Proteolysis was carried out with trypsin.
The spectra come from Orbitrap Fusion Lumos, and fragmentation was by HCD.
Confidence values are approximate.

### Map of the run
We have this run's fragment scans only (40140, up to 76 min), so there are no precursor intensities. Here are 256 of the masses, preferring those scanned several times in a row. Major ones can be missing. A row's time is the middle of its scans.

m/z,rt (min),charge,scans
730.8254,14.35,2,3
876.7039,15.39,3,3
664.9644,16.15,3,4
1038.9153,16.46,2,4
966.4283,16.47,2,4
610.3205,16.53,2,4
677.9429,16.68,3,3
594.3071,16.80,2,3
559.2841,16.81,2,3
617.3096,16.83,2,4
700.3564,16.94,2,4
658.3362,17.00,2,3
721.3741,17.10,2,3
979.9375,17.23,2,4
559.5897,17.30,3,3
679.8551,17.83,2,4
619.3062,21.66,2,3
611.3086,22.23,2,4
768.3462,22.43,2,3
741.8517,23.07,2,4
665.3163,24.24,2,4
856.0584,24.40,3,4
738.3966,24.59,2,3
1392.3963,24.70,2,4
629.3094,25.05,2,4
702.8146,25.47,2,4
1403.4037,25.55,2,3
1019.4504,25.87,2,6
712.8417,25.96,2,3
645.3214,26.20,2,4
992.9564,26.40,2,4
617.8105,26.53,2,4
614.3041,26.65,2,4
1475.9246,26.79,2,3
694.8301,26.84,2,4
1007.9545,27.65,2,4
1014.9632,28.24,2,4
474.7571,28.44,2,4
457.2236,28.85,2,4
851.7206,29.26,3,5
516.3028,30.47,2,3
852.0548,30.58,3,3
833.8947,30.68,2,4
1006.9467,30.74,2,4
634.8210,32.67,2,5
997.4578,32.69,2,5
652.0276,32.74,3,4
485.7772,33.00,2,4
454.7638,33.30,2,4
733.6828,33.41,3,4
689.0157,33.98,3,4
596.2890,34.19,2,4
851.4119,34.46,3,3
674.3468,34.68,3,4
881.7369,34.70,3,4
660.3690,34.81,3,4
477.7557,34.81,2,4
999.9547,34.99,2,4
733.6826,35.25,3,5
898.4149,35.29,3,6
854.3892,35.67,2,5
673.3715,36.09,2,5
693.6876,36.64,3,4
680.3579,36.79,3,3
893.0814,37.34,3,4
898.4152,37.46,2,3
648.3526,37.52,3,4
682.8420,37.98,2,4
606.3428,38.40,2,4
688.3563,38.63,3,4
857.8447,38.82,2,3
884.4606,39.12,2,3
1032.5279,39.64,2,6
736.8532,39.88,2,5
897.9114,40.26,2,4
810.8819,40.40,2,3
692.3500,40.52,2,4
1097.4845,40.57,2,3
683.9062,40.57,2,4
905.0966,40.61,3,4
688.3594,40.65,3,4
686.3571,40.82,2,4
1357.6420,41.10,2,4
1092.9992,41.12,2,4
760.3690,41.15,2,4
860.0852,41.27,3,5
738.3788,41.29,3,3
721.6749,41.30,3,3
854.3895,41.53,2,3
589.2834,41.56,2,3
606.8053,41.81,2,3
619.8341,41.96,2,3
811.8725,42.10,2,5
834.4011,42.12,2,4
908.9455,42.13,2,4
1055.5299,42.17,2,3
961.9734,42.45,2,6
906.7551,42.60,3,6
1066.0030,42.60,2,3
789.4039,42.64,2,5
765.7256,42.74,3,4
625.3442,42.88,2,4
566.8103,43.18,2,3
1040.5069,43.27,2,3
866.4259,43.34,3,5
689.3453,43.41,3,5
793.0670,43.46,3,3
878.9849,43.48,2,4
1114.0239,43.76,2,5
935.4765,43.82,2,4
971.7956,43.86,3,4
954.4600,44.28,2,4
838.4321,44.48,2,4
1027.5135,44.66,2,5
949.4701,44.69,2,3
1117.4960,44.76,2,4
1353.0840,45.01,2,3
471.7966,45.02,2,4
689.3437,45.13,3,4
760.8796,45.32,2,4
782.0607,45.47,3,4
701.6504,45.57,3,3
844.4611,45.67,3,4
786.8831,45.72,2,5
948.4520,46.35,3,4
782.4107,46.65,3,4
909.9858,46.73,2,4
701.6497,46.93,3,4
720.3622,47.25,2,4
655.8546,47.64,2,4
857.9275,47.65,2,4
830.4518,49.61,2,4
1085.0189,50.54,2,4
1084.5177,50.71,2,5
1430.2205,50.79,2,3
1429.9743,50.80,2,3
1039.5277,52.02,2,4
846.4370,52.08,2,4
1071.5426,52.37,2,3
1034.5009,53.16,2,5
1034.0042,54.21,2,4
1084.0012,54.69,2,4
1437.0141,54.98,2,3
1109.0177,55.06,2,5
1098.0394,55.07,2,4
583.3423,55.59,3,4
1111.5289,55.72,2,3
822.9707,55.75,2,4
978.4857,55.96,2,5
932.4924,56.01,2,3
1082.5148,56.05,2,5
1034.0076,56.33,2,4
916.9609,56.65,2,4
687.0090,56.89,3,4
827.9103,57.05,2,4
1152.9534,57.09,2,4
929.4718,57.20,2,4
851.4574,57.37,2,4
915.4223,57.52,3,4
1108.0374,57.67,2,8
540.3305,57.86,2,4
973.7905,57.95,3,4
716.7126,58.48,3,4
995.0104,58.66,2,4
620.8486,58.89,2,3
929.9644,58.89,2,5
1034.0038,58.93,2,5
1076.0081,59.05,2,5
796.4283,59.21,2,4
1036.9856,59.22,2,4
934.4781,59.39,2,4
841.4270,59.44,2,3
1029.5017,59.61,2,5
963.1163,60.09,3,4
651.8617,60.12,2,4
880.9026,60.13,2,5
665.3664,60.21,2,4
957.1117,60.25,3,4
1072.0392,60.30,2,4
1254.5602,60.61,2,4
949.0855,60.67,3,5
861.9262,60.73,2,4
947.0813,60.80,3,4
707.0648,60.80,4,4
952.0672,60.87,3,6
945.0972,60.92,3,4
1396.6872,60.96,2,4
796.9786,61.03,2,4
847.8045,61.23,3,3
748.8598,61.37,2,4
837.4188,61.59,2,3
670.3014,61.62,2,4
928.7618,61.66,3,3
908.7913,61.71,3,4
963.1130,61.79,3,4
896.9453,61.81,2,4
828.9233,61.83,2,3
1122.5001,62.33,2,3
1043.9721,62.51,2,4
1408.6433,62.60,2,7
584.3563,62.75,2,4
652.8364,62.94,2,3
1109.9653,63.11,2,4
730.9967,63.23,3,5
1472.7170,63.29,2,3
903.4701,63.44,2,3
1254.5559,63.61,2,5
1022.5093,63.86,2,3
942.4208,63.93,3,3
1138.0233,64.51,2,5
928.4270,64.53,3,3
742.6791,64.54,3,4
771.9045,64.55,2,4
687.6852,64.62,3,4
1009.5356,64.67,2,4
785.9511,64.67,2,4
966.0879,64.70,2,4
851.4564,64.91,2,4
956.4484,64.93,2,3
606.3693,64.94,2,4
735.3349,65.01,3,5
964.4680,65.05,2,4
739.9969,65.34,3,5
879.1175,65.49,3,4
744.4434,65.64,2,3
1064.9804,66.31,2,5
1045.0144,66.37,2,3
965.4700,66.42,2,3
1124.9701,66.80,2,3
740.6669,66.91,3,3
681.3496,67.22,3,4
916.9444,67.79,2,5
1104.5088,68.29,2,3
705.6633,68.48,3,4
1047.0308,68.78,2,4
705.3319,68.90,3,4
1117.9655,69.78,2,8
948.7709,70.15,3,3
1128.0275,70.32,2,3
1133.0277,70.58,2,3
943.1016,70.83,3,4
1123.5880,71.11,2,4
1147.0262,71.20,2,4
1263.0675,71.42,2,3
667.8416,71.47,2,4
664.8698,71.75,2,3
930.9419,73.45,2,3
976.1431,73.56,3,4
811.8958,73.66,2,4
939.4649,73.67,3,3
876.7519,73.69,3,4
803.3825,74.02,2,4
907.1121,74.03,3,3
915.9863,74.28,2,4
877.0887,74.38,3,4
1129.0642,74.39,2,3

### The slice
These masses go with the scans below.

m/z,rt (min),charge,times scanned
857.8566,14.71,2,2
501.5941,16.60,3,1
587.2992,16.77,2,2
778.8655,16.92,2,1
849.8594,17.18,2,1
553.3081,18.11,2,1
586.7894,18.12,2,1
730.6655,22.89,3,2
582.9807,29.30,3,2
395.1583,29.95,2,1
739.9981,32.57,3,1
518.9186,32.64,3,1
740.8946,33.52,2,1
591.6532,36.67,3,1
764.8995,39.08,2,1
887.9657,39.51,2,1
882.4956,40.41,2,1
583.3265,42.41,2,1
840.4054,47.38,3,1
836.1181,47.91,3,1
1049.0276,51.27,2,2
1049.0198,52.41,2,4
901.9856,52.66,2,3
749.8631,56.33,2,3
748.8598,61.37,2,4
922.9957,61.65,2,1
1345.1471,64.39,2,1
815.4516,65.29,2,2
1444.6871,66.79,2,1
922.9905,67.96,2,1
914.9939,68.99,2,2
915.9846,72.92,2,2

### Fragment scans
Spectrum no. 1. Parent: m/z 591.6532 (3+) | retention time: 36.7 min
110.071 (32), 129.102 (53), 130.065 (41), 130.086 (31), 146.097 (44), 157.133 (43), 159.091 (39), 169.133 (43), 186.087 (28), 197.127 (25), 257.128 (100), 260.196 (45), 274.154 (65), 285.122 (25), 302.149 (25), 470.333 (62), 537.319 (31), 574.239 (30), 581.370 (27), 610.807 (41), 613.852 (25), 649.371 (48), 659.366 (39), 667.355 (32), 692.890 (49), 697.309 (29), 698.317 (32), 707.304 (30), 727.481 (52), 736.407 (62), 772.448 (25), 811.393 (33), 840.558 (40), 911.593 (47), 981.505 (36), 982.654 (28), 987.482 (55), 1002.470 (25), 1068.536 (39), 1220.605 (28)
Proposed sequence: (+26)-QFSSADEAALKEPIIK - strong
What each peak is:
* 129.102 = y1-18
* 130.086 = y1-17
* 260.196 = y2
* 274.154 = a2
* 285.122 = b2-17
* 302.149 = b2
* 470.333 = y4
* 581.370 = y5-18
* 613.852 = y11^2+
* 649.371 = y12^2+
* 692.890 = y13^2+
* 727.481 = y6
* 736.407 = y14^2+
* 840.558 = y7
* 911.593 = y8

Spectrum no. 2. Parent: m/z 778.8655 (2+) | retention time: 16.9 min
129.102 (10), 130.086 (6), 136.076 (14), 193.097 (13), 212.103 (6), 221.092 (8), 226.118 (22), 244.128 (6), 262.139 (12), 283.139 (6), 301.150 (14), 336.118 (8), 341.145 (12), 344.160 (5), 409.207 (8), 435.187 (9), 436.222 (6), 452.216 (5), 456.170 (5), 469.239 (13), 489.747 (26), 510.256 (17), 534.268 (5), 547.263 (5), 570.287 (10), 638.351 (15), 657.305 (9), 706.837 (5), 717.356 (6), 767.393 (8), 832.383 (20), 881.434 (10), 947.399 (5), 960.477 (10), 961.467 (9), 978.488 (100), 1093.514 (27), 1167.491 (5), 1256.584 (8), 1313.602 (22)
Proposed sequence: GSVGYDPNEKTFDK - very strong
What each peak is:
* 129.102 = y1-18
* 130.086 = y1-17
* 136.076 = Y immonium
* 193.097 = int. GY-28
* 212.103 = int. PN
* 221.092 = int. GY
* 226.118 = b3-18
* 244.128 = b3
* 262.139 = y2
* 283.139 = b4-18
* 301.150 = b4
* 336.118 = int. GYD
* 341.145 = int. PNE
* 409.207 = y3
* 435.187 = int. VGYD
* 456.170 = int. DPNE
* 469.239 = int. PNEK
* 489.747 = y8^2+
* 510.256 = y4
* 547.263 = y9^2+
* 570.287 = int. PNEKT
* 638.351 = y5
* 657.305 = y11^2+
* 706.837 = y12^2+
* 717.356 = int. PNEKTF
* 767.393 = y6
* 881.434 = y7
* 960.477 = y8-18
* 961.467 = y8-17
* 978.488 = y8
* 1093.514 = y9
* 1256.584 = y10
* 1313.602 = y11

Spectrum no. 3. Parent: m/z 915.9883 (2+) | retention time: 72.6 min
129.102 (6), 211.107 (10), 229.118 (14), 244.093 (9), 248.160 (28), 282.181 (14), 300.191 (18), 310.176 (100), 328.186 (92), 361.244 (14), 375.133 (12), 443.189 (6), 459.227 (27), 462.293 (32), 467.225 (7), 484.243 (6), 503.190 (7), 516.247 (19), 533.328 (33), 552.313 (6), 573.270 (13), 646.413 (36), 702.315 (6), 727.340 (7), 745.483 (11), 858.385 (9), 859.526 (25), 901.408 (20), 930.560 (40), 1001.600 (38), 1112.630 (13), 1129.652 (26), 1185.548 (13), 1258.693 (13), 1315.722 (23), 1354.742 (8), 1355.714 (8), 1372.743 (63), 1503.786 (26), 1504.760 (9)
Proposed sequence: (fo)-ISVMGGEQAANVLATITK - moderate; IS(fo)VMGGEQAANVLATITK - very weak
These differ only in where the modification sits.
What each peak is (first sequence):
* 129.102 = y1-18
* 211.107 = b2-18
* 229.118 = b2
* 244.093 = int. GGE
* 248.160 = y2
* 300.191 = a3
* 310.176 = b3-18
* 328.186 = b3
* 361.244 = y3
* 375.133 = int. MGGE
* 459.227 = b4
* 462.293 = y4
* 516.247 = b5
* 533.328 = y5
* 573.270 = b6
* 646.413 = y6
* 702.315 = b7
* 745.483 = y7
* 859.526 = y8
* 901.408 = b9
* 930.560 = y9
* 1001.600 = y10
* 1112.630 = y11-17
* 1129.652 = y11
* 1185.548 = b12
* 1258.693 = y12
* 1315.722 = y13
* 1354.742 = y14-18
* 1355.714 = y14-17
* 1372.743 = y14
* 1503.786 = y15

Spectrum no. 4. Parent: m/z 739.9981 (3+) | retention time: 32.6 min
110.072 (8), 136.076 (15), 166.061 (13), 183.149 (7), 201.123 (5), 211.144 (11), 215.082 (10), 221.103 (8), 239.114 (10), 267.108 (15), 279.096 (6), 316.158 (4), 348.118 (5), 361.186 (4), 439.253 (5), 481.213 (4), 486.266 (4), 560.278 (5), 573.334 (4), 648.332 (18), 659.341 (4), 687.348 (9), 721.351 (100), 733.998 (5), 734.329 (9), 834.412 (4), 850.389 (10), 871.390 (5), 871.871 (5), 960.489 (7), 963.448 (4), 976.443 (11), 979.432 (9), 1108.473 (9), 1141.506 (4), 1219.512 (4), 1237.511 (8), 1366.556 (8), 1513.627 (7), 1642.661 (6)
Proposed sequence: (fo)-HTPLVEFEEEESDKRESE - strong
What each peak is:
* 110.072 = H immonium
* 166.061 = b1
* 183.149 = int. PL-28
* 211.144 = int. PL
* 239.114 = a2
* 267.108 = b2
* 316.158 = y5-17^2+
* 439.253 = int. PLVE
* 481.213 = y8-18^2+
* 648.332 = y5
* 687.348 = b6-18
* 733.998 = parent-18^3+
* 734.329 = parent-18^3+ iso1
* 834.412 = b7-18
* 850.389 = y7
* 963.448 = b8-18
* 976.443 = y16^2+
* 979.432 = y8
* 1108.473 = y9
* 1219.512 = y10-18
* 1237.511 = y10
* 1366.556 = y11
* 1513.627 = y12
* 1642.661 = y13

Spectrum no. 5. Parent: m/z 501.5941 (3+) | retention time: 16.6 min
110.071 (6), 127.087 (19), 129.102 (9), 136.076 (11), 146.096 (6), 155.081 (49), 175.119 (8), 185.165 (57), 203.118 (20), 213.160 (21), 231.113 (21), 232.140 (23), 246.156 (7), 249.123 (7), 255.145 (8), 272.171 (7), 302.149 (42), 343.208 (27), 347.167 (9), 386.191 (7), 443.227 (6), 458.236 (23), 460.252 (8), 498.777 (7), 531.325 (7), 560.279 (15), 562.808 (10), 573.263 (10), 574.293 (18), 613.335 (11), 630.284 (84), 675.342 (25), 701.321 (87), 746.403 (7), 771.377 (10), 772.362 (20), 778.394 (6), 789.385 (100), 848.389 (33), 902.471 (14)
Proposed sequence: EFTGAHIDIDKQK picked at isotope +1 - moderate
What each peak is:
* 110.071 = H immonium
* 129.102 = y1-18
* 249.123 = a2
* 498.777 = y8^2+
* 562.808 = y10^2+
* 613.335 = y11^2+
* 746.403 = y6

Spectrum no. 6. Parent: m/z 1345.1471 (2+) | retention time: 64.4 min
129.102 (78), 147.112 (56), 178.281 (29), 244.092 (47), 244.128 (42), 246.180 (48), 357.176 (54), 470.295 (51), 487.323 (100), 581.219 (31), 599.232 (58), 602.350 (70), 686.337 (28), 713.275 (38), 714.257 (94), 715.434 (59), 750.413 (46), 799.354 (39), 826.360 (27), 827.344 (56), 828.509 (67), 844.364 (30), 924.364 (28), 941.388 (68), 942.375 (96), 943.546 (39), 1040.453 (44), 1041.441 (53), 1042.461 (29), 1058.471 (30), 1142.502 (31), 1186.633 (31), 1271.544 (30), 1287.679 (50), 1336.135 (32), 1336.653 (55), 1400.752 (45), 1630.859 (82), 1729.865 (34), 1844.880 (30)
Proposed sequence: QEDKDDLDVTELTNEDLLDQLVK picked at isotope +1 - strong
What each peak is:
* 129.102 = y1-18
* 147.112 = y1
* 244.092 = int. NE
* 244.128 = int. DK
* 246.180 = y2
* 357.176 = int. LDQ
* 470.295 = y4-17
* 487.323 = y4
* 599.232 = b5-17
* 602.350 = y5
* 713.275 = b6-18
* 714.257 = b6-17
* 715.434 = y6
* 826.360 = b7-18
* 827.344 = b7-17
* 828.509 = y7
* 844.364 = b7
* 941.388 = b8-18
* 942.375 = b8-17
* 943.546 = y8
* 1040.453 = b9-18
* 1041.441 = b9-17
* 1058.471 = b9
* 1142.502 = b10-17
* 1186.633 = y10
* 1271.544 = b11-17
* 1287.679 = y11
* 1336.135 = parent-17^2+
* 1400.752 = y12
* 1630.859 = y14

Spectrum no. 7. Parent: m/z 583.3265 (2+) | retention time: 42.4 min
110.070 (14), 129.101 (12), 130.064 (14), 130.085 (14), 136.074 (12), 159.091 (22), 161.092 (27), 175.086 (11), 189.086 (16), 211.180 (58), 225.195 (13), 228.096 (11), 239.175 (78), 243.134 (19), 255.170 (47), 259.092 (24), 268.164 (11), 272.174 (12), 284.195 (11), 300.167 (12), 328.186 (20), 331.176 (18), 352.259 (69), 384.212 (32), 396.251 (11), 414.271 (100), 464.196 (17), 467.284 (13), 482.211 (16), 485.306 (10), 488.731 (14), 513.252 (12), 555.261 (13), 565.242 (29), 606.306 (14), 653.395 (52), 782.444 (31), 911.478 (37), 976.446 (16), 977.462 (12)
Proposed sequence: (fo)-IIEEAPAPGIK - strong
What each peak is:
* 129.101 = y1-18
* 130.085 = y1-17
* 255.170 = b2
* 268.164 = int. PGI
* 384.212 = b3
* 414.271 = y4
* 485.306 = y5
* 513.252 = b4
* 653.395 = y7
* 782.444 = y8
* 911.478 = y9

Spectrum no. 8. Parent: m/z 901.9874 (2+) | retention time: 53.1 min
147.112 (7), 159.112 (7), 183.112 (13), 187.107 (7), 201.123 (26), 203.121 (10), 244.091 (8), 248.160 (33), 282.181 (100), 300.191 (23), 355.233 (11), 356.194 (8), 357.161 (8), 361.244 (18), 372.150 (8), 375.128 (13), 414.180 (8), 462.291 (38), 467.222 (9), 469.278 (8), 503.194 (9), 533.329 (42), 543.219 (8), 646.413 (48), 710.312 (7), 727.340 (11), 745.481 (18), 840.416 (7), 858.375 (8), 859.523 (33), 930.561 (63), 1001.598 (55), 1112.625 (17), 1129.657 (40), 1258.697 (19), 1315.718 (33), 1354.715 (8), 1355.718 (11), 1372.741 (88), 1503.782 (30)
Proposed sequence: ISVMGGEQAANVLATITK - very strong
What each peak is:
* 147.112 = y1
* 159.112 = int. SV-28
* 183.112 = b2-18
* 187.107 = int. SV
* 201.123 = b2
* 244.091 = int. GGE
* 248.160 = y2
* 282.181 = b3-18
* 300.191 = b3
* 356.194 = int. AANV
* 361.244 = y3
* 372.150 = int. GGEQ
* 462.291 = y4
* 533.329 = y5
* 646.413 = y6
* 745.481 = y7
* 859.523 = y8
* 930.561 = y9
* 1001.598 = y10
* 1112.625 = y11-17
* 1129.657 = y11
* 1258.697 = y12
* 1315.718 = y13
* 1355.718 = y14-17
* 1372.741 = y14
* 1503.782 = y15

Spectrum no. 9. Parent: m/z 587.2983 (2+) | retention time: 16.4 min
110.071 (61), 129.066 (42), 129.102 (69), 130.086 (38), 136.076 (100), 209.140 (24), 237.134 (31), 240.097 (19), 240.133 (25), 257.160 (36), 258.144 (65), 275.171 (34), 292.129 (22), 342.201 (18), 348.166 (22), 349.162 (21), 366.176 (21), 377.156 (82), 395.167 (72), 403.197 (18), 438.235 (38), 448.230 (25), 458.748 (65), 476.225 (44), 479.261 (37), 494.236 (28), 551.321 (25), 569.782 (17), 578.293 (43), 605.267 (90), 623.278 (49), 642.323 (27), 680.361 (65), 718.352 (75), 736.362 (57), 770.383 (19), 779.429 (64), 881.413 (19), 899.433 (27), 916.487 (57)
Proposed sequence: EQHVELYQK - very strong
What each peak is:
* 110.071 = H immonium
* 129.102 = y1-18
* 130.086 = y1-17
* 136.076 = Y immonium
* 209.140 = int. HV-28
* 237.134 = int. HV
* 240.097 = b2-18
* 257.160 = y2-18
* 258.144 = y2-17
* 275.171 = y2
* 292.129 = int. YQ
* 342.201 = int. VEL
* 348.166 = int. HVE-18
* 366.176 = int. HVE
* 377.156 = b3-18
* 395.167 = b3
* 438.235 = y3
* 458.748 = y7^2+
* 476.225 = b4-18
* 479.261 = int. HVEL
* 494.236 = b4
* 551.321 = y4
* 578.293 = parent-18^2+
* 605.267 = b5-18
* 623.278 = b5
* 680.361 = y5
* 718.352 = b6-18
* 736.362 = b6
* 779.429 = y6
* 881.413 = b7-18
* 899.433 = b7
* 916.487 = y7

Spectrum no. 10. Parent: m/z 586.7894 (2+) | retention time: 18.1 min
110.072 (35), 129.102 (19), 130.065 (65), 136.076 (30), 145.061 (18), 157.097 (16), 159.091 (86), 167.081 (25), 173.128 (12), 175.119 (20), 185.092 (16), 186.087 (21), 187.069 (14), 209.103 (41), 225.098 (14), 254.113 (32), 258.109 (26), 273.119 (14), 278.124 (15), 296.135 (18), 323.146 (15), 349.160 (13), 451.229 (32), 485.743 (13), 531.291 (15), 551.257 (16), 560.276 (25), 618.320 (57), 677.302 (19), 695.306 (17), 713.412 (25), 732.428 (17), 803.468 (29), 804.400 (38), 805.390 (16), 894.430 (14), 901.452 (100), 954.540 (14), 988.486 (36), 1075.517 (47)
Proposed sequence: PSSPWSSTAPR - very strong
What each peak is:
* 157.097 = a2
* 159.091 = W immonium
* 167.081 = b2-18
* 175.119 = y1
* 185.092 = b2
* 254.113 = b3-18
* 451.229 = y8^2+
* 485.743 = y9-18^2+
* 531.291 = y5
* 618.320 = y6
* 804.400 = y7
* 901.452 = y8
* 988.486 = y9
* 1075.517 = y10

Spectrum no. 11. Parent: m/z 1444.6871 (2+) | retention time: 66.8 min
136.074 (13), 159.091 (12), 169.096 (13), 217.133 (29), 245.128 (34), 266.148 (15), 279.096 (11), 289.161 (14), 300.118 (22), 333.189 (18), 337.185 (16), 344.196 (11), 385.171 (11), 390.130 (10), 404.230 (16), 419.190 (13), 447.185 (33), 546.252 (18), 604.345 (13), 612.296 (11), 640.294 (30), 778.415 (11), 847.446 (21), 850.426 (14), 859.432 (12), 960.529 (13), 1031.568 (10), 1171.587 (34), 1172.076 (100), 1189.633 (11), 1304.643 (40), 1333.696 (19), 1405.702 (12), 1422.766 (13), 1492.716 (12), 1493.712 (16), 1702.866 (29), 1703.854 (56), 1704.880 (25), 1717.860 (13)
Proposed sequence: not identified

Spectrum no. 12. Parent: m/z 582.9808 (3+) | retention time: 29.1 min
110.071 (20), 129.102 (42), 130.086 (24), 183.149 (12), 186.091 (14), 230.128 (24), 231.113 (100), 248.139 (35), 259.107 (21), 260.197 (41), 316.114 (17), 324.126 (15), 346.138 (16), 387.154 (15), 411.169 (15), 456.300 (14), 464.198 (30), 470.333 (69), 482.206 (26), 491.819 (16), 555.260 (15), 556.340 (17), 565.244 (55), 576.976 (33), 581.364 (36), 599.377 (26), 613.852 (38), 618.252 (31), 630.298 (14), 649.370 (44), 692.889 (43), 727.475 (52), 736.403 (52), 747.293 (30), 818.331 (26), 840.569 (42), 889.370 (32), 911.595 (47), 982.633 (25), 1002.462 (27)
Compared with scan 1, the neutral mass is about 26.02 Da lighter. Shared peaks include that scan's y2, y4, y6, y8, y11^2+, y12^2+, y13^2+ and y14^2+.
Proposed sequence: QFSSADEAALKEPIIK - very strong
What each peak is:
* 129.102 = y1-18
* 130.086 = y1-17
* 248.139 = a2
* 259.107 = b2-17
* 260.197 = y2
* 316.114 = int. ADE
* 346.138 = b3-17
* 387.154 = int. ADEA
* 456.300 = y8^2+
* 470.333 = y4
* 491.819 = y9^2+
* 556.340 = y10^2+
* 576.976 = parent-18^3+
* 581.364 = y5-18
* 599.377 = y5
* 613.852 = y11^2+
* 618.252 = b6-18
* 630.298 = b12-18^2+
* 649.370 = y12^2+
* 692.889 = y13^2+
* 727.475 = y6
* 736.403 = y14^2+
* 747.293 = b7-18
* 818.331 = b8-18
* 889.370 = b9-18
* 911.595 = y8
* 982.633 = y9
* 1002.462 = b10-18

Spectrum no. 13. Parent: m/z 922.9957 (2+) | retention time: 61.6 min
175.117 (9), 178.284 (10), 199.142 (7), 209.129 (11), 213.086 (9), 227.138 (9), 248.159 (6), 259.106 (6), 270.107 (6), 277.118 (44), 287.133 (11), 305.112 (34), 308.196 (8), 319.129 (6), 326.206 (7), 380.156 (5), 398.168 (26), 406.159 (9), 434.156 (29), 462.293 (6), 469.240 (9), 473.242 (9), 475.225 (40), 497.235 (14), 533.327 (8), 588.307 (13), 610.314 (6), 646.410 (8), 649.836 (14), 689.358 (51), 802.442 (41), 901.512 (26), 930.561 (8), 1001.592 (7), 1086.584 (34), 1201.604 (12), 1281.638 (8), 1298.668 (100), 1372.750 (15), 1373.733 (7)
Relative to scan 8, the neutral mass is about 42.02 Da heavier. Shared peaks include that scan's y2, y4, y5, y6, y9, y10 and y14.
Proposed sequence: (+26)-ISVM(ox)GGEQAANVLATITK - strong
What each peak is:
* 199.142 = a2
* 209.129 = b2-18
* 227.138 = b2
* 248.159 = y2
* 308.196 = b3-18
* 326.206 = b3
* 462.293 = y4
* 473.242 = b4
* 533.327 = y5
* 646.410 = y6
* 930.561 = y9
* 1001.592 = y10
* 1372.750 = y14

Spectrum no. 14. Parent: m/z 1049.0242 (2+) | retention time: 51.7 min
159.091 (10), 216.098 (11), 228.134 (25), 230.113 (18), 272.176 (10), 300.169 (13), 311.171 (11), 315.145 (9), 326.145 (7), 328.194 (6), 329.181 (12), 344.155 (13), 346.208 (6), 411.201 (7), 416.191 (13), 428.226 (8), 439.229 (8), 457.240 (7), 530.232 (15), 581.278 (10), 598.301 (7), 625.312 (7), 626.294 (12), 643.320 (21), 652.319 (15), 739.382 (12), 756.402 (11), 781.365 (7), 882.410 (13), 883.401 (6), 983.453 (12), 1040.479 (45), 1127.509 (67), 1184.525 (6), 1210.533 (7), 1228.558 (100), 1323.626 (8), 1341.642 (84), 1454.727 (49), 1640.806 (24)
Proposed sequence: unidentified

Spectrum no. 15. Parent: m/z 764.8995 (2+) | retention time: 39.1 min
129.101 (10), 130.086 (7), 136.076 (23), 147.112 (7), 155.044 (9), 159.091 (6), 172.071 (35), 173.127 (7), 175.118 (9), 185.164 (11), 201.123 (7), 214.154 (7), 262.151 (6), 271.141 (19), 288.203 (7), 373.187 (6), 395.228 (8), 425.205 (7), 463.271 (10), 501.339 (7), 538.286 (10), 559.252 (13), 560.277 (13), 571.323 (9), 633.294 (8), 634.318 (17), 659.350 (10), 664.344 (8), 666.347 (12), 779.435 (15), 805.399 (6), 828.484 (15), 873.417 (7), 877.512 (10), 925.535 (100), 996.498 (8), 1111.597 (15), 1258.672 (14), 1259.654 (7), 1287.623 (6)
Proposed sequence: GNVFGEPPTELQIK - strong
What each peak is:
* 129.101 = y1-18
* 130.086 = y1-17
* 147.112 = y1
* 155.044 = b2-17
* 172.071 = b2
* 271.141 = b3
* 425.205 = int. EPPT
* 463.271 = y8^2+
* 501.339 = y4
* 538.286 = int. PPTEL
* 666.347 = int. PPTELQ
* 828.484 = y7
* 925.535 = y8
* 1111.597 = y10
* 1258.672 = y11

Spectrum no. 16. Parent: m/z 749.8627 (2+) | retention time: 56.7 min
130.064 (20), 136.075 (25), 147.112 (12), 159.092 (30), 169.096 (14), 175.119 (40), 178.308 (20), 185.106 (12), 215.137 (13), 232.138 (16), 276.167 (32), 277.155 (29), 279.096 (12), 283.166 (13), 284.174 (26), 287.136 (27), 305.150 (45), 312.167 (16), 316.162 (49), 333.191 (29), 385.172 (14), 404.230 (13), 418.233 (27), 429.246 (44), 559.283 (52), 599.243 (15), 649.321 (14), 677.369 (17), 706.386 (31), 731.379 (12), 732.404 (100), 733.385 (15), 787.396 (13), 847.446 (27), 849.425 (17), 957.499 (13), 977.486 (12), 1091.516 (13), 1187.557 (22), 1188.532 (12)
Proposed sequence: (+26)-VWDDGIIDPADTR - strong
What each peak is:
* 159.092 = W immonium
* 175.119 = y1
* 276.167 = y2
* 284.174 = a2
* 312.167 = b2
* 385.172 = int. PADT
* 559.283 = y5
* 599.243 = b5
* 787.396 = y7
* 957.499 = y9
* 1187.557 = y11

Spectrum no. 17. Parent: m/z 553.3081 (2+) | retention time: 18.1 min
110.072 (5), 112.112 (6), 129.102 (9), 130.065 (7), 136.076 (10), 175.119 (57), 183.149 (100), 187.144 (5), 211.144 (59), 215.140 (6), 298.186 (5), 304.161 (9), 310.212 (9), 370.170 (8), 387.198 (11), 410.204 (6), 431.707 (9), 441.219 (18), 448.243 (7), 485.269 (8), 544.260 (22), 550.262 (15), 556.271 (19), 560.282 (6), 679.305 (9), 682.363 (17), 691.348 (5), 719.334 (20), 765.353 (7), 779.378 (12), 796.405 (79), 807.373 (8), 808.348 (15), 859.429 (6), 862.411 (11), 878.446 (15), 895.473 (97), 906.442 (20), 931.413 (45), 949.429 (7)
Proposed sequence: (+26)-ALVNQLHER - moderate
What each peak is:
* 110.072 = H immonium
* 175.119 = y1
* 183.149 = a2
* 211.144 = b2
* 304.161 = y2
* 310.212 = b3
* 441.219 = y3
* 448.243 = y7^2+
* 682.363 = y5
* 779.378 = y6-17
* 796.405 = y6
* 878.446 = y7-17
* 895.473 = y7

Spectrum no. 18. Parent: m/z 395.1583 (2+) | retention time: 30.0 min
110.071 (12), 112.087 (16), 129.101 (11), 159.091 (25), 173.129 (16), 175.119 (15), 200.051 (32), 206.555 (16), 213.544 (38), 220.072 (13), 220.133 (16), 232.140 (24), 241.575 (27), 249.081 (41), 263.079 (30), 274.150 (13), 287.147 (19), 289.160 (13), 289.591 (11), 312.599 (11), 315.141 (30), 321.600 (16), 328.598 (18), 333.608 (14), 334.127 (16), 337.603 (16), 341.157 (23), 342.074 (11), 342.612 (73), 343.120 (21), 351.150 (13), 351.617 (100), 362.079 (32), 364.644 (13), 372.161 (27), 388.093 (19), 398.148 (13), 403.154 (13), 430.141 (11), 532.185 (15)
Proposed sequence: (pyro)-QSSGPEMA - weak
What each peak is:
* 343.120 = b4

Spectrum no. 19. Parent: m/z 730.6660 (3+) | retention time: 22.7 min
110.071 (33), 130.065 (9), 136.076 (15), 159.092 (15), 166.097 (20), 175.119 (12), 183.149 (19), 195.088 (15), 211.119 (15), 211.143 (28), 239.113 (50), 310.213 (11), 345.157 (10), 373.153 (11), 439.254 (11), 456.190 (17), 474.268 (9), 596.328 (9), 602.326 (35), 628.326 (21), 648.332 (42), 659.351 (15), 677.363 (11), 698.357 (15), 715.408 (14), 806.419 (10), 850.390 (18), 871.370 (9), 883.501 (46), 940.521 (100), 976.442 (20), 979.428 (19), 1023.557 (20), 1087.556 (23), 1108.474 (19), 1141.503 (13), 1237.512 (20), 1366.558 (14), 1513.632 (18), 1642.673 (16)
Against scan 4, the neutral mass is about 28.00 Da lighter. Recurring here: scan 4's y7, y8, y9, y10, y11, y12, y13 and y16^2+. Moved by the same mass: scan 4's b2 to 239.113.
Proposed sequence: HTPLVEFEEEESDKRESE - very strong
What each peak is:
* 110.071 = H immonium
* 211.119 = a2
* 239.113 = b2
* 310.213 = int. PLV
* 439.254 = int. PLVE
* 648.332 = y5
* 659.351 = b6-18
* 677.363 = b6
* 806.419 = b7-18
* 850.390 = y7
* 871.370 = y14^2+
* 976.442 = y16^2+
* 979.428 = y8
* 1108.474 = y9
* 1237.512 = y10
* 1366.558 = y11
* 1513.632 = y12
* 1642.673 = y13
Likely also present: M(ox)GPAM(ox)GPALGAGIER, charge 2, m/z 730.36; its peaks: y1 175.119, b4 373.153, y4 474.268, y6 602.326, y7 715.408, y9 883.501, y10 940.521, y11 1087.556

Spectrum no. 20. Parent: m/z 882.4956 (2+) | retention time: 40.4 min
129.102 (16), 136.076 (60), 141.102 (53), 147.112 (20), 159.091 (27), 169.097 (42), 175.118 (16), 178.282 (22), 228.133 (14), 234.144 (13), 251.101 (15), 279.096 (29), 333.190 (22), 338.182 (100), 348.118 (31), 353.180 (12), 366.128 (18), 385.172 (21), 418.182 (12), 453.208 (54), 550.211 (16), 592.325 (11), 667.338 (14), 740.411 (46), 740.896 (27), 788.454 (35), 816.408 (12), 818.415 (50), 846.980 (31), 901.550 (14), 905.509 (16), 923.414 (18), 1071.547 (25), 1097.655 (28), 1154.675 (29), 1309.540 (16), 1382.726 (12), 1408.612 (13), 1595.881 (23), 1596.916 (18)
Proposed sequence: APPSGSLGPVLPVVTSASK - very strong
What each peak is:
* 129.102 = y1-18
* 141.102 = a2
* 147.112 = y1
* 169.097 = b2
* 234.144 = y2
* 353.180 = b4
* 592.325 = y6
* 667.338 = b8
* 788.454 = y8
* 846.980 = y18^2+
* 901.550 = y9
* 1097.655 = y11
* 1154.675 = y12
* 1595.881 = y17

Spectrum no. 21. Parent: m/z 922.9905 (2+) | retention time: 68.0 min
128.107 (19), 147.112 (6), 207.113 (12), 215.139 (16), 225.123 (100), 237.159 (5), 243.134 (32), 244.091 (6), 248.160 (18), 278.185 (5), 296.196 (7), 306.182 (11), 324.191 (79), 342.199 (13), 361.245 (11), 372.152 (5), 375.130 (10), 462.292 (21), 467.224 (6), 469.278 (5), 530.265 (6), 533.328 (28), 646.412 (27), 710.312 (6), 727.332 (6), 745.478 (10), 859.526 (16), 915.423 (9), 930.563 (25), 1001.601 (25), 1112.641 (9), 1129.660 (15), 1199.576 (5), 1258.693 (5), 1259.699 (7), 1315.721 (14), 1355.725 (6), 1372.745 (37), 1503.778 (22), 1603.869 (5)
Relative to scan 8, the neutral mass is about 42.01 Da heavier. The peaks in common include that scan's y8, y9, y10, y11, y12, y13, y14 and y15. Moved by the same mass: that scan's b2 to 243.134, b3 to 342.199.
Proposed sequence: (ac)-ISVMGGEQAANVLATITK - moderate
What each peak is:
* 128.107 = a1
* 147.112 = y1
* 215.139 = a2
* 225.123 = b2-18
* 243.134 = b2
* 244.091 = int. GGE
* 248.160 = y2
* 324.191 = b3-18
* 342.199 = b3
* 361.245 = y3
* 372.152 = int. GGEQ
* 375.130 = int. MGGE
* 462.292 = y4
* 530.265 = b5
* 533.328 = y5
* 646.412 = y6
* 745.478 = y7
* 859.526 = y8
* 915.423 = b9
* 930.563 = y9
* 1001.601 = y10
* 1112.641 = y11-17
* 1129.660 = y11
* 1199.576 = b12
* 1258.693 = y12
* 1259.699 = y12 iso1
* 1315.721 = y13
* 1355.725 = y14-17
* 1372.745 = y14
* 1503.778 = y15

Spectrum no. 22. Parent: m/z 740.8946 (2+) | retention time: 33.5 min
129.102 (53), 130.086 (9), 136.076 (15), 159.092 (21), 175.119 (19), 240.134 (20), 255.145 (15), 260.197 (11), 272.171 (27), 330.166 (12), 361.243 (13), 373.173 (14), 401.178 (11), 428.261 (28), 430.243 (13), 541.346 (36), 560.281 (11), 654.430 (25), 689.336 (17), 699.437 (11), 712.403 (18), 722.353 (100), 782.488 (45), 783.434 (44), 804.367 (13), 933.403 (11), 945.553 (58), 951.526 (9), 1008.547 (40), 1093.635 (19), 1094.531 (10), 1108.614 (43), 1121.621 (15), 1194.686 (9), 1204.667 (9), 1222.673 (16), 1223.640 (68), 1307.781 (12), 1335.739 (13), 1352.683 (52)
Proposed sequence: KEDYYQILGVPR - very strong
What each peak is:
* 136.076 = Y immonium
* 175.119 = y1
* 240.134 = b2-18
* 255.145 = y2-17
* 272.171 = y2
* 373.173 = b3
* 428.261 = y4
* 541.346 = y5
* 654.430 = y6
* 782.488 = y7
* 945.553 = y8
* 1108.614 = y9
* 1223.640 = y10
* 1352.683 = y11

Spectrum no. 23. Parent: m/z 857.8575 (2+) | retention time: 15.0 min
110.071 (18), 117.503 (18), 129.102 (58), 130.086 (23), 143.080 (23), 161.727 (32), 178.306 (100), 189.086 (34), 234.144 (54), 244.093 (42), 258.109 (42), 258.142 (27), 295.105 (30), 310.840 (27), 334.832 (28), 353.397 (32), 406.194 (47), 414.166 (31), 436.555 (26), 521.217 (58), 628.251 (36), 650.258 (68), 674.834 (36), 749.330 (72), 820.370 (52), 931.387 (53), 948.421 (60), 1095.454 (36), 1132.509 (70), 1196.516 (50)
Proposed sequence: STSNETM(ox)QAVEDGDSK - very strong
What each peak is:
* 129.102 = y1-18
* 130.086 = y1-17
* 189.086 = b2
* 234.144 = y2
* 244.093 = int. NE
* 258.109 = b3-18
* 406.194 = y4
* 521.217 = y5
* 650.258 = y6
* 749.330 = y7
* 820.370 = y8
* 931.387 = y9-17
* 948.421 = y9
* 1095.454 = y10
* 1132.509 = y11-64
* 1196.516 = y11

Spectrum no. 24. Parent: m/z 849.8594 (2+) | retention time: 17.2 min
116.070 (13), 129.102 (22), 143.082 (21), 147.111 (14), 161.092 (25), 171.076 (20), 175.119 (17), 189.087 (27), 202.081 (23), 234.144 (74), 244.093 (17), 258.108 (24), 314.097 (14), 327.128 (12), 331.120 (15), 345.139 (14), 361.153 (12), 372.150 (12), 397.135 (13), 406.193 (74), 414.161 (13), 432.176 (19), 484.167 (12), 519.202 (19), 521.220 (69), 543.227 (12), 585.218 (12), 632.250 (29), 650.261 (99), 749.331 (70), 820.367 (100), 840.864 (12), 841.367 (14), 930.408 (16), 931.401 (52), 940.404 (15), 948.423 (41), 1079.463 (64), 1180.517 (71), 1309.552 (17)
Compared with scan 23, the neutral mass is about 16.00 Da lighter. The peaks in common include that scan's b2, y2, y4, y5, y6, y7, y8 and y9. Shifted by that mass: scan 23's y10 to 1079.463, y11 to 1180.517.
Proposed sequence: STSNETMQAVEDGDSK - very strong
What each peak is:
* 129.102 = y1-18
* 147.111 = y1
* 161.092 = a2
* 171.076 = b2-18
* 189.087 = b2
* 202.081 = int. SN
* 234.144 = y2
* 244.093 = int. NE
* 258.108 = b3-18
* 327.128 = int. NET-18
* 345.139 = int. NET
* 361.153 = int. TMQ
* 372.150 = b4-18
* 406.193 = y4
* 519.202 = b5
* 521.220 = y5
* 632.250 = y6-18
* 650.261 = y6
* 749.331 = y7
* 820.367 = y8
* 840.864 = parent-18^2+
* 841.367 = parent-18^2+ iso1
* 930.408 = y9-18
* 931.401 = y9-17
* 948.423 = y9
* 1079.463 = y10
* 1180.517 = y11
* 1309.552 = y12

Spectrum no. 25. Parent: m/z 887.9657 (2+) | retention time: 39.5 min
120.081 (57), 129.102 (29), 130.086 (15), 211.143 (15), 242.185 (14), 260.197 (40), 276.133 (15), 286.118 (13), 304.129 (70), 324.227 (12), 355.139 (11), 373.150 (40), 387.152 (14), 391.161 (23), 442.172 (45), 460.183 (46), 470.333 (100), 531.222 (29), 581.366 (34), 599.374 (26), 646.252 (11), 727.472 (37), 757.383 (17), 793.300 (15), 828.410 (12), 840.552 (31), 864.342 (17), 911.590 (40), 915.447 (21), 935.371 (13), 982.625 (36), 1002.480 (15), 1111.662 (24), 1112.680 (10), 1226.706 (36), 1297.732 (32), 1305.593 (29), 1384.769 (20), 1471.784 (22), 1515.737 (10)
Relative to scan 12, this peptide measures about 28.00 Da heavier. Recurring here: scan 12's y2, y4, y5, y6, y8 and y9.
Proposed sequence: (fo)-QFSSADEAALKEPIIK - strong
What each peak is:
* 120.081 = F immonium
* 129.102 = y1-18
* 130.086 = y1-17
* 211.143 = int. PI
* 242.185 = y2-18
* 260.197 = y2
* 276.133 = a2
* 286.118 = b2-18
* 304.129 = b2
* 324.227 = int. PII
* 373.150 = b3-18
* 387.152 = int. ADEA
* 391.161 = b3
* 460.183 = b4-18
* 470.333 = y4
* 531.222 = b5-18
* 581.366 = y5-18
* 599.374 = y5
* 646.252 = b6-18
* 727.472 = y6
* 793.300 = b7
* 840.552 = y7
* 864.342 = b8
* 911.590 = y8
* 935.371 = b9
* 982.625 = y9
* 1111.662 = y10
* 1226.706 = y11
* 1297.732 = y12
* 1305.593 = b12
* 1384.769 = y13
* 1471.784 = y14
* 1515.737 = b14

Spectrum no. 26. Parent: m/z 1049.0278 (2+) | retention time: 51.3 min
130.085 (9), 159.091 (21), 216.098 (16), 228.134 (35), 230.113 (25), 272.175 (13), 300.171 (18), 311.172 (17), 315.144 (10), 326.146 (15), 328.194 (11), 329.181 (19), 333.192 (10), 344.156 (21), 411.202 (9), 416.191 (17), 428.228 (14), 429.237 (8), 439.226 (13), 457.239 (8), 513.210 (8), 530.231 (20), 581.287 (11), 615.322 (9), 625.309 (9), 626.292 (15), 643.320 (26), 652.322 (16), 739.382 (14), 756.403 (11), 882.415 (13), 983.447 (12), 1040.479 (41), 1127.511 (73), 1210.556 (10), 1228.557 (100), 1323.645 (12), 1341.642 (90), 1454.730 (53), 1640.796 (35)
Proposed sequence: no confident match

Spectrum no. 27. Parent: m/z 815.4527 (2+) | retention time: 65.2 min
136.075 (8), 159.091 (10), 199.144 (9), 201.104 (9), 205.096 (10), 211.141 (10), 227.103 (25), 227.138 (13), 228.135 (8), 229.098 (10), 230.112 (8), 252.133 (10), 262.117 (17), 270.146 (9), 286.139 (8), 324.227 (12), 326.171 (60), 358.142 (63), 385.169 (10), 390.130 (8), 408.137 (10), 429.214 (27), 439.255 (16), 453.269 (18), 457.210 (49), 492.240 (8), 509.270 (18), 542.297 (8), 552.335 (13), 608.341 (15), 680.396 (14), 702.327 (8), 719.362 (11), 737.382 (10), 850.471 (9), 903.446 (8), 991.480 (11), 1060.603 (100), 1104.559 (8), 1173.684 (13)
Proposed sequence: MPEVIPILEVQFSK - very strong
What each peak is:
* 201.104 = a2
* 211.141 = int. IP
* 227.103 = int. PE
* 228.135 = int. VQ
* 229.098 = b2
* 324.227 = int. IPI
* 326.171 = int. PEV
* 358.142 = b3
* 429.214 = a4
* 439.255 = int. PEVI
* 453.269 = int. PILE
* 457.210 = b4
* 492.240 = y4-17
* 509.270 = y4
* 552.335 = int. PILEV
* 608.341 = y5
* 680.396 = int. PILEVQ
* 719.362 = y6-18
* 737.382 = y6
* 850.471 = y7
* 1060.603 = y9
* 1173.684 = y10

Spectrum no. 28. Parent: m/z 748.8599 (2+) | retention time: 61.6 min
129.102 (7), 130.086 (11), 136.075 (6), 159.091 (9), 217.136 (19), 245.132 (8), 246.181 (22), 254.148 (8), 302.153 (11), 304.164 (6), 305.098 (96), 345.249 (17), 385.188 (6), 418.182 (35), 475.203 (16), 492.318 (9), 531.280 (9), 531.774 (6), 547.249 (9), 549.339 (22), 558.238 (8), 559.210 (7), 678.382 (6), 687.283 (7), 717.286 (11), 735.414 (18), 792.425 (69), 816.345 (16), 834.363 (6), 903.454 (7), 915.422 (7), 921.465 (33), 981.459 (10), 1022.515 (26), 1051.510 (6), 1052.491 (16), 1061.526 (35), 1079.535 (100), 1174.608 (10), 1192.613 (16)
Proposed sequence: (ac)-MMLGTEGGEGFVVK - very strong
What each peak is:
* 129.102 = y1-18
* 130.086 = y1-17
* 217.136 = int. ML-28
* 245.132 = int. ML
* 246.181 = y2
* 302.153 = int. MLG
* 304.164 = int. GFV
* 305.098 = b2
* 345.249 = y3
* 418.182 = b3
* 475.203 = b4
* 492.318 = y4
* 549.339 = y5
* 558.238 = b5-18
* 678.382 = y6
* 687.283 = b6-18
* 792.425 = y8
* 903.454 = y9-18
* 921.465 = y9
* 1022.515 = y10
* 1061.526 = y11-18
* 1079.535 = y11
* 1174.608 = y12-18
* 1192.613 = y12

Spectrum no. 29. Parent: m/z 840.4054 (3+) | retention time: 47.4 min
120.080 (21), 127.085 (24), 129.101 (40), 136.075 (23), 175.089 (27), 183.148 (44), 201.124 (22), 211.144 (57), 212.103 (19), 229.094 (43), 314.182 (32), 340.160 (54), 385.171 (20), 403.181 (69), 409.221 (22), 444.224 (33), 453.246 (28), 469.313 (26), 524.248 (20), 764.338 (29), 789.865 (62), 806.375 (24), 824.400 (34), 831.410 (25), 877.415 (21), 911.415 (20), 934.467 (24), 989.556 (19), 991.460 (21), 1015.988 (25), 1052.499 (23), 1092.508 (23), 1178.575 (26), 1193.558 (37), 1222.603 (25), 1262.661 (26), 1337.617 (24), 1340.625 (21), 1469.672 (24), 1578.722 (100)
Proposed sequence: GGNLFPNQLPGMDMIKQEGDTTR - strong
What each peak is:
* 120.080 = F immonium
* 229.094 = b3
* 340.160 = int. PNQ
* 453.246 = int. PNQL
* 789.865 = y14^2+
* 806.375 = y7
* 934.467 = y8
* 1015.988 = y18^2+
* 1178.575 = y10
* 1222.603 = y22-18^2+
* 1578.722 = y14

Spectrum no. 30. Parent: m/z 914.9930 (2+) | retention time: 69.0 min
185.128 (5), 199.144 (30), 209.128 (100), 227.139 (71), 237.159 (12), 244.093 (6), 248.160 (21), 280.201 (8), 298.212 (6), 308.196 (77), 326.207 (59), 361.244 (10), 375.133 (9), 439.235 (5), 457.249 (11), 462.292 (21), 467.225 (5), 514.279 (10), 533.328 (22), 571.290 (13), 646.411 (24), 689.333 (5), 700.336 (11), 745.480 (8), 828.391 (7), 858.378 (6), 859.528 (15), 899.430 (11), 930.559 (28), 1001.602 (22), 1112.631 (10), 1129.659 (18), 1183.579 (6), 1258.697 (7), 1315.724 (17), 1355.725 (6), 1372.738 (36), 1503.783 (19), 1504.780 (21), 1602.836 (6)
Against scan 13, this peptide measures about 16.01 Da lighter. Shared peaks include scan 13's b3, y2, y4, y5, y6, y9, y10 and y14.
Proposed sequence: (+26)-ISVMGGEQAANVLATITK - strong
What each peak is:
* 185.128 = int. LA
* 199.144 = a2
* 209.128 = b2-18
* 227.139 = b2
* 244.093 = int. GGE
* 248.160 = y2
* 298.212 = a3
* 308.196 = b3-18
* 326.207 = b3
* 361.244 = y3
* 375.133 = int. MGGE
* 439.235 = b4-18
* 457.249 = b4
* 462.292 = y4
* 533.328 = y5
* 571.290 = b6
* 646.411 = y6
* 700.336 = b7
* 745.480 = y7
* 828.391 = b8
* 859.528 = y8
* 899.430 = b9
* 930.559 = y9
* 1001.602 = y10
* 1112.631 = y11-17
* 1129.659 = y11
* 1183.579 = b12
* 1258.697 = y12
* 1315.724 = y13
* 1355.725 = y14-17
* 1372.738 = y14
* 1503.783 = y15
* 1504.780 = y15 iso1
* 1602.836 = y16

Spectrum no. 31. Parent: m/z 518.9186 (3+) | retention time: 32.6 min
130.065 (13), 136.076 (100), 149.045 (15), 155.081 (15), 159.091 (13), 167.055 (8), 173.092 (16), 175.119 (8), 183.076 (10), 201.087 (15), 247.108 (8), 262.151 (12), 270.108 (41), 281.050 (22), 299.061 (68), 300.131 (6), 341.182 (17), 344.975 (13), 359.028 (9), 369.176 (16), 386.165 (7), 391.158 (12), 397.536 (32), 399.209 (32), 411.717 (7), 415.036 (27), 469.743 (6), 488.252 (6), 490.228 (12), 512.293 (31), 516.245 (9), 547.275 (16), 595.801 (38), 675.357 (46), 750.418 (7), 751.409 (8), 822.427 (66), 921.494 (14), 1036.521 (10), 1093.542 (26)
Proposed sequence: SNYNLTVEVTDGSR - weak
What each peak is:
* 136.076 = Y immonium
* 175.119 = y1
* 262.151 = y2
* 397.536 = y11^3+
* 595.801 = y11^2+

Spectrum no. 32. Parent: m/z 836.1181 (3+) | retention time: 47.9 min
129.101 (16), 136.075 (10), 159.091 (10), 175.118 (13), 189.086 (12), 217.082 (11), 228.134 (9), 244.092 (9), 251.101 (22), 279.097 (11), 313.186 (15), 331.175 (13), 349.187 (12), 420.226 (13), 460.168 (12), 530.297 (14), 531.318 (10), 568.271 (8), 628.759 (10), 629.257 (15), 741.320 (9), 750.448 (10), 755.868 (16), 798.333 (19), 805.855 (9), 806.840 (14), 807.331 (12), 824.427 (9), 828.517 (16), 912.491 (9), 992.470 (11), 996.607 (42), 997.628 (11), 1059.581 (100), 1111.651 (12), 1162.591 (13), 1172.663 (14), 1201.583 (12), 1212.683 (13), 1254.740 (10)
Proposed sequence: SEQDVKPKPVDATDPAALIAEALK - strong
What each peak is:
* 129.101 = y1-18
* 189.086 = a2
* 217.082 = b2
* 460.168 = b4
* 531.318 = y5
* 755.868 = b14^2+
* 828.517 = y8
* 912.491 = b8
* 996.607 = y10
* 1111.651 = y11
* 1212.683 = y12

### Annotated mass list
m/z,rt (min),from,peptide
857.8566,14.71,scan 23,STSNETM(ox)QAVEDGDSK
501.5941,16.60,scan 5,EFTGAHIDIDKQK picked at isotope +1 (uncertain)
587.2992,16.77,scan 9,EQHVELYQK
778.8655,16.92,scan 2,GSVGYDPNEKTFDK
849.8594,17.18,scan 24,STSNETMQAVEDGDSK
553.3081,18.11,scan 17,(+26)-ALVNQLHER (uncertain)
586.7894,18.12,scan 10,PSSPWSSTAPR
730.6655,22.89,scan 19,HTPLVEFEEEESDKRESE
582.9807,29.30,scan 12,QFSSADEAALKEPIIK
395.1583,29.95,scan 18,(pyro)-QSSGPEMA (uncertain)
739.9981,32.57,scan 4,(fo)-HTPLVEFEEEESDKRESE
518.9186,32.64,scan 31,SNYNLTVEVTDGSR (uncertain)
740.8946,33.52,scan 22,KEDYYQILGVPR
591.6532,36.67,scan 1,(+26)-QFSSADEAALKEPIIK
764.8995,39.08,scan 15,GNVFGEPPTELQIK
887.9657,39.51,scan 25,(fo)-QFSSADEAALKEPIIK
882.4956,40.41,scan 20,APPSGSLGPVLPVVTSASK
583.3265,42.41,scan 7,(fo)-IIEEAPAPGIK
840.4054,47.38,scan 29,GGNLFPNQLPGMDMIKQEGDTTR
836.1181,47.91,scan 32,SEQDVKPKPVDATDPAALIAEALK
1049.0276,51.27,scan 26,no label
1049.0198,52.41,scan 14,no label
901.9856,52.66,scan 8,ISVMGGEQAANVLATITK
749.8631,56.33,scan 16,(+26)-VWDDGIIDPADTR
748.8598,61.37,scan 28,(ac)-MMLGTEGGEGFVVK
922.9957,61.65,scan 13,(+26)-ISVM(ox)GGEQAANVLATITK
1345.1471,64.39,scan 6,QEDKDDLDVTELTNEDLLDQLVK picked at isotope +1
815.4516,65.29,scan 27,MPEVIPILEVQFSK
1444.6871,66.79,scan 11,no label
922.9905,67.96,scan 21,(ac)-ISVMGGEQAANVLATITK (uncertain)
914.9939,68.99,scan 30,(+26)-ISVMGGEQAANVLATITK
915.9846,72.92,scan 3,(fo)-ISVMGGEQAANVLATITK (site uncertain)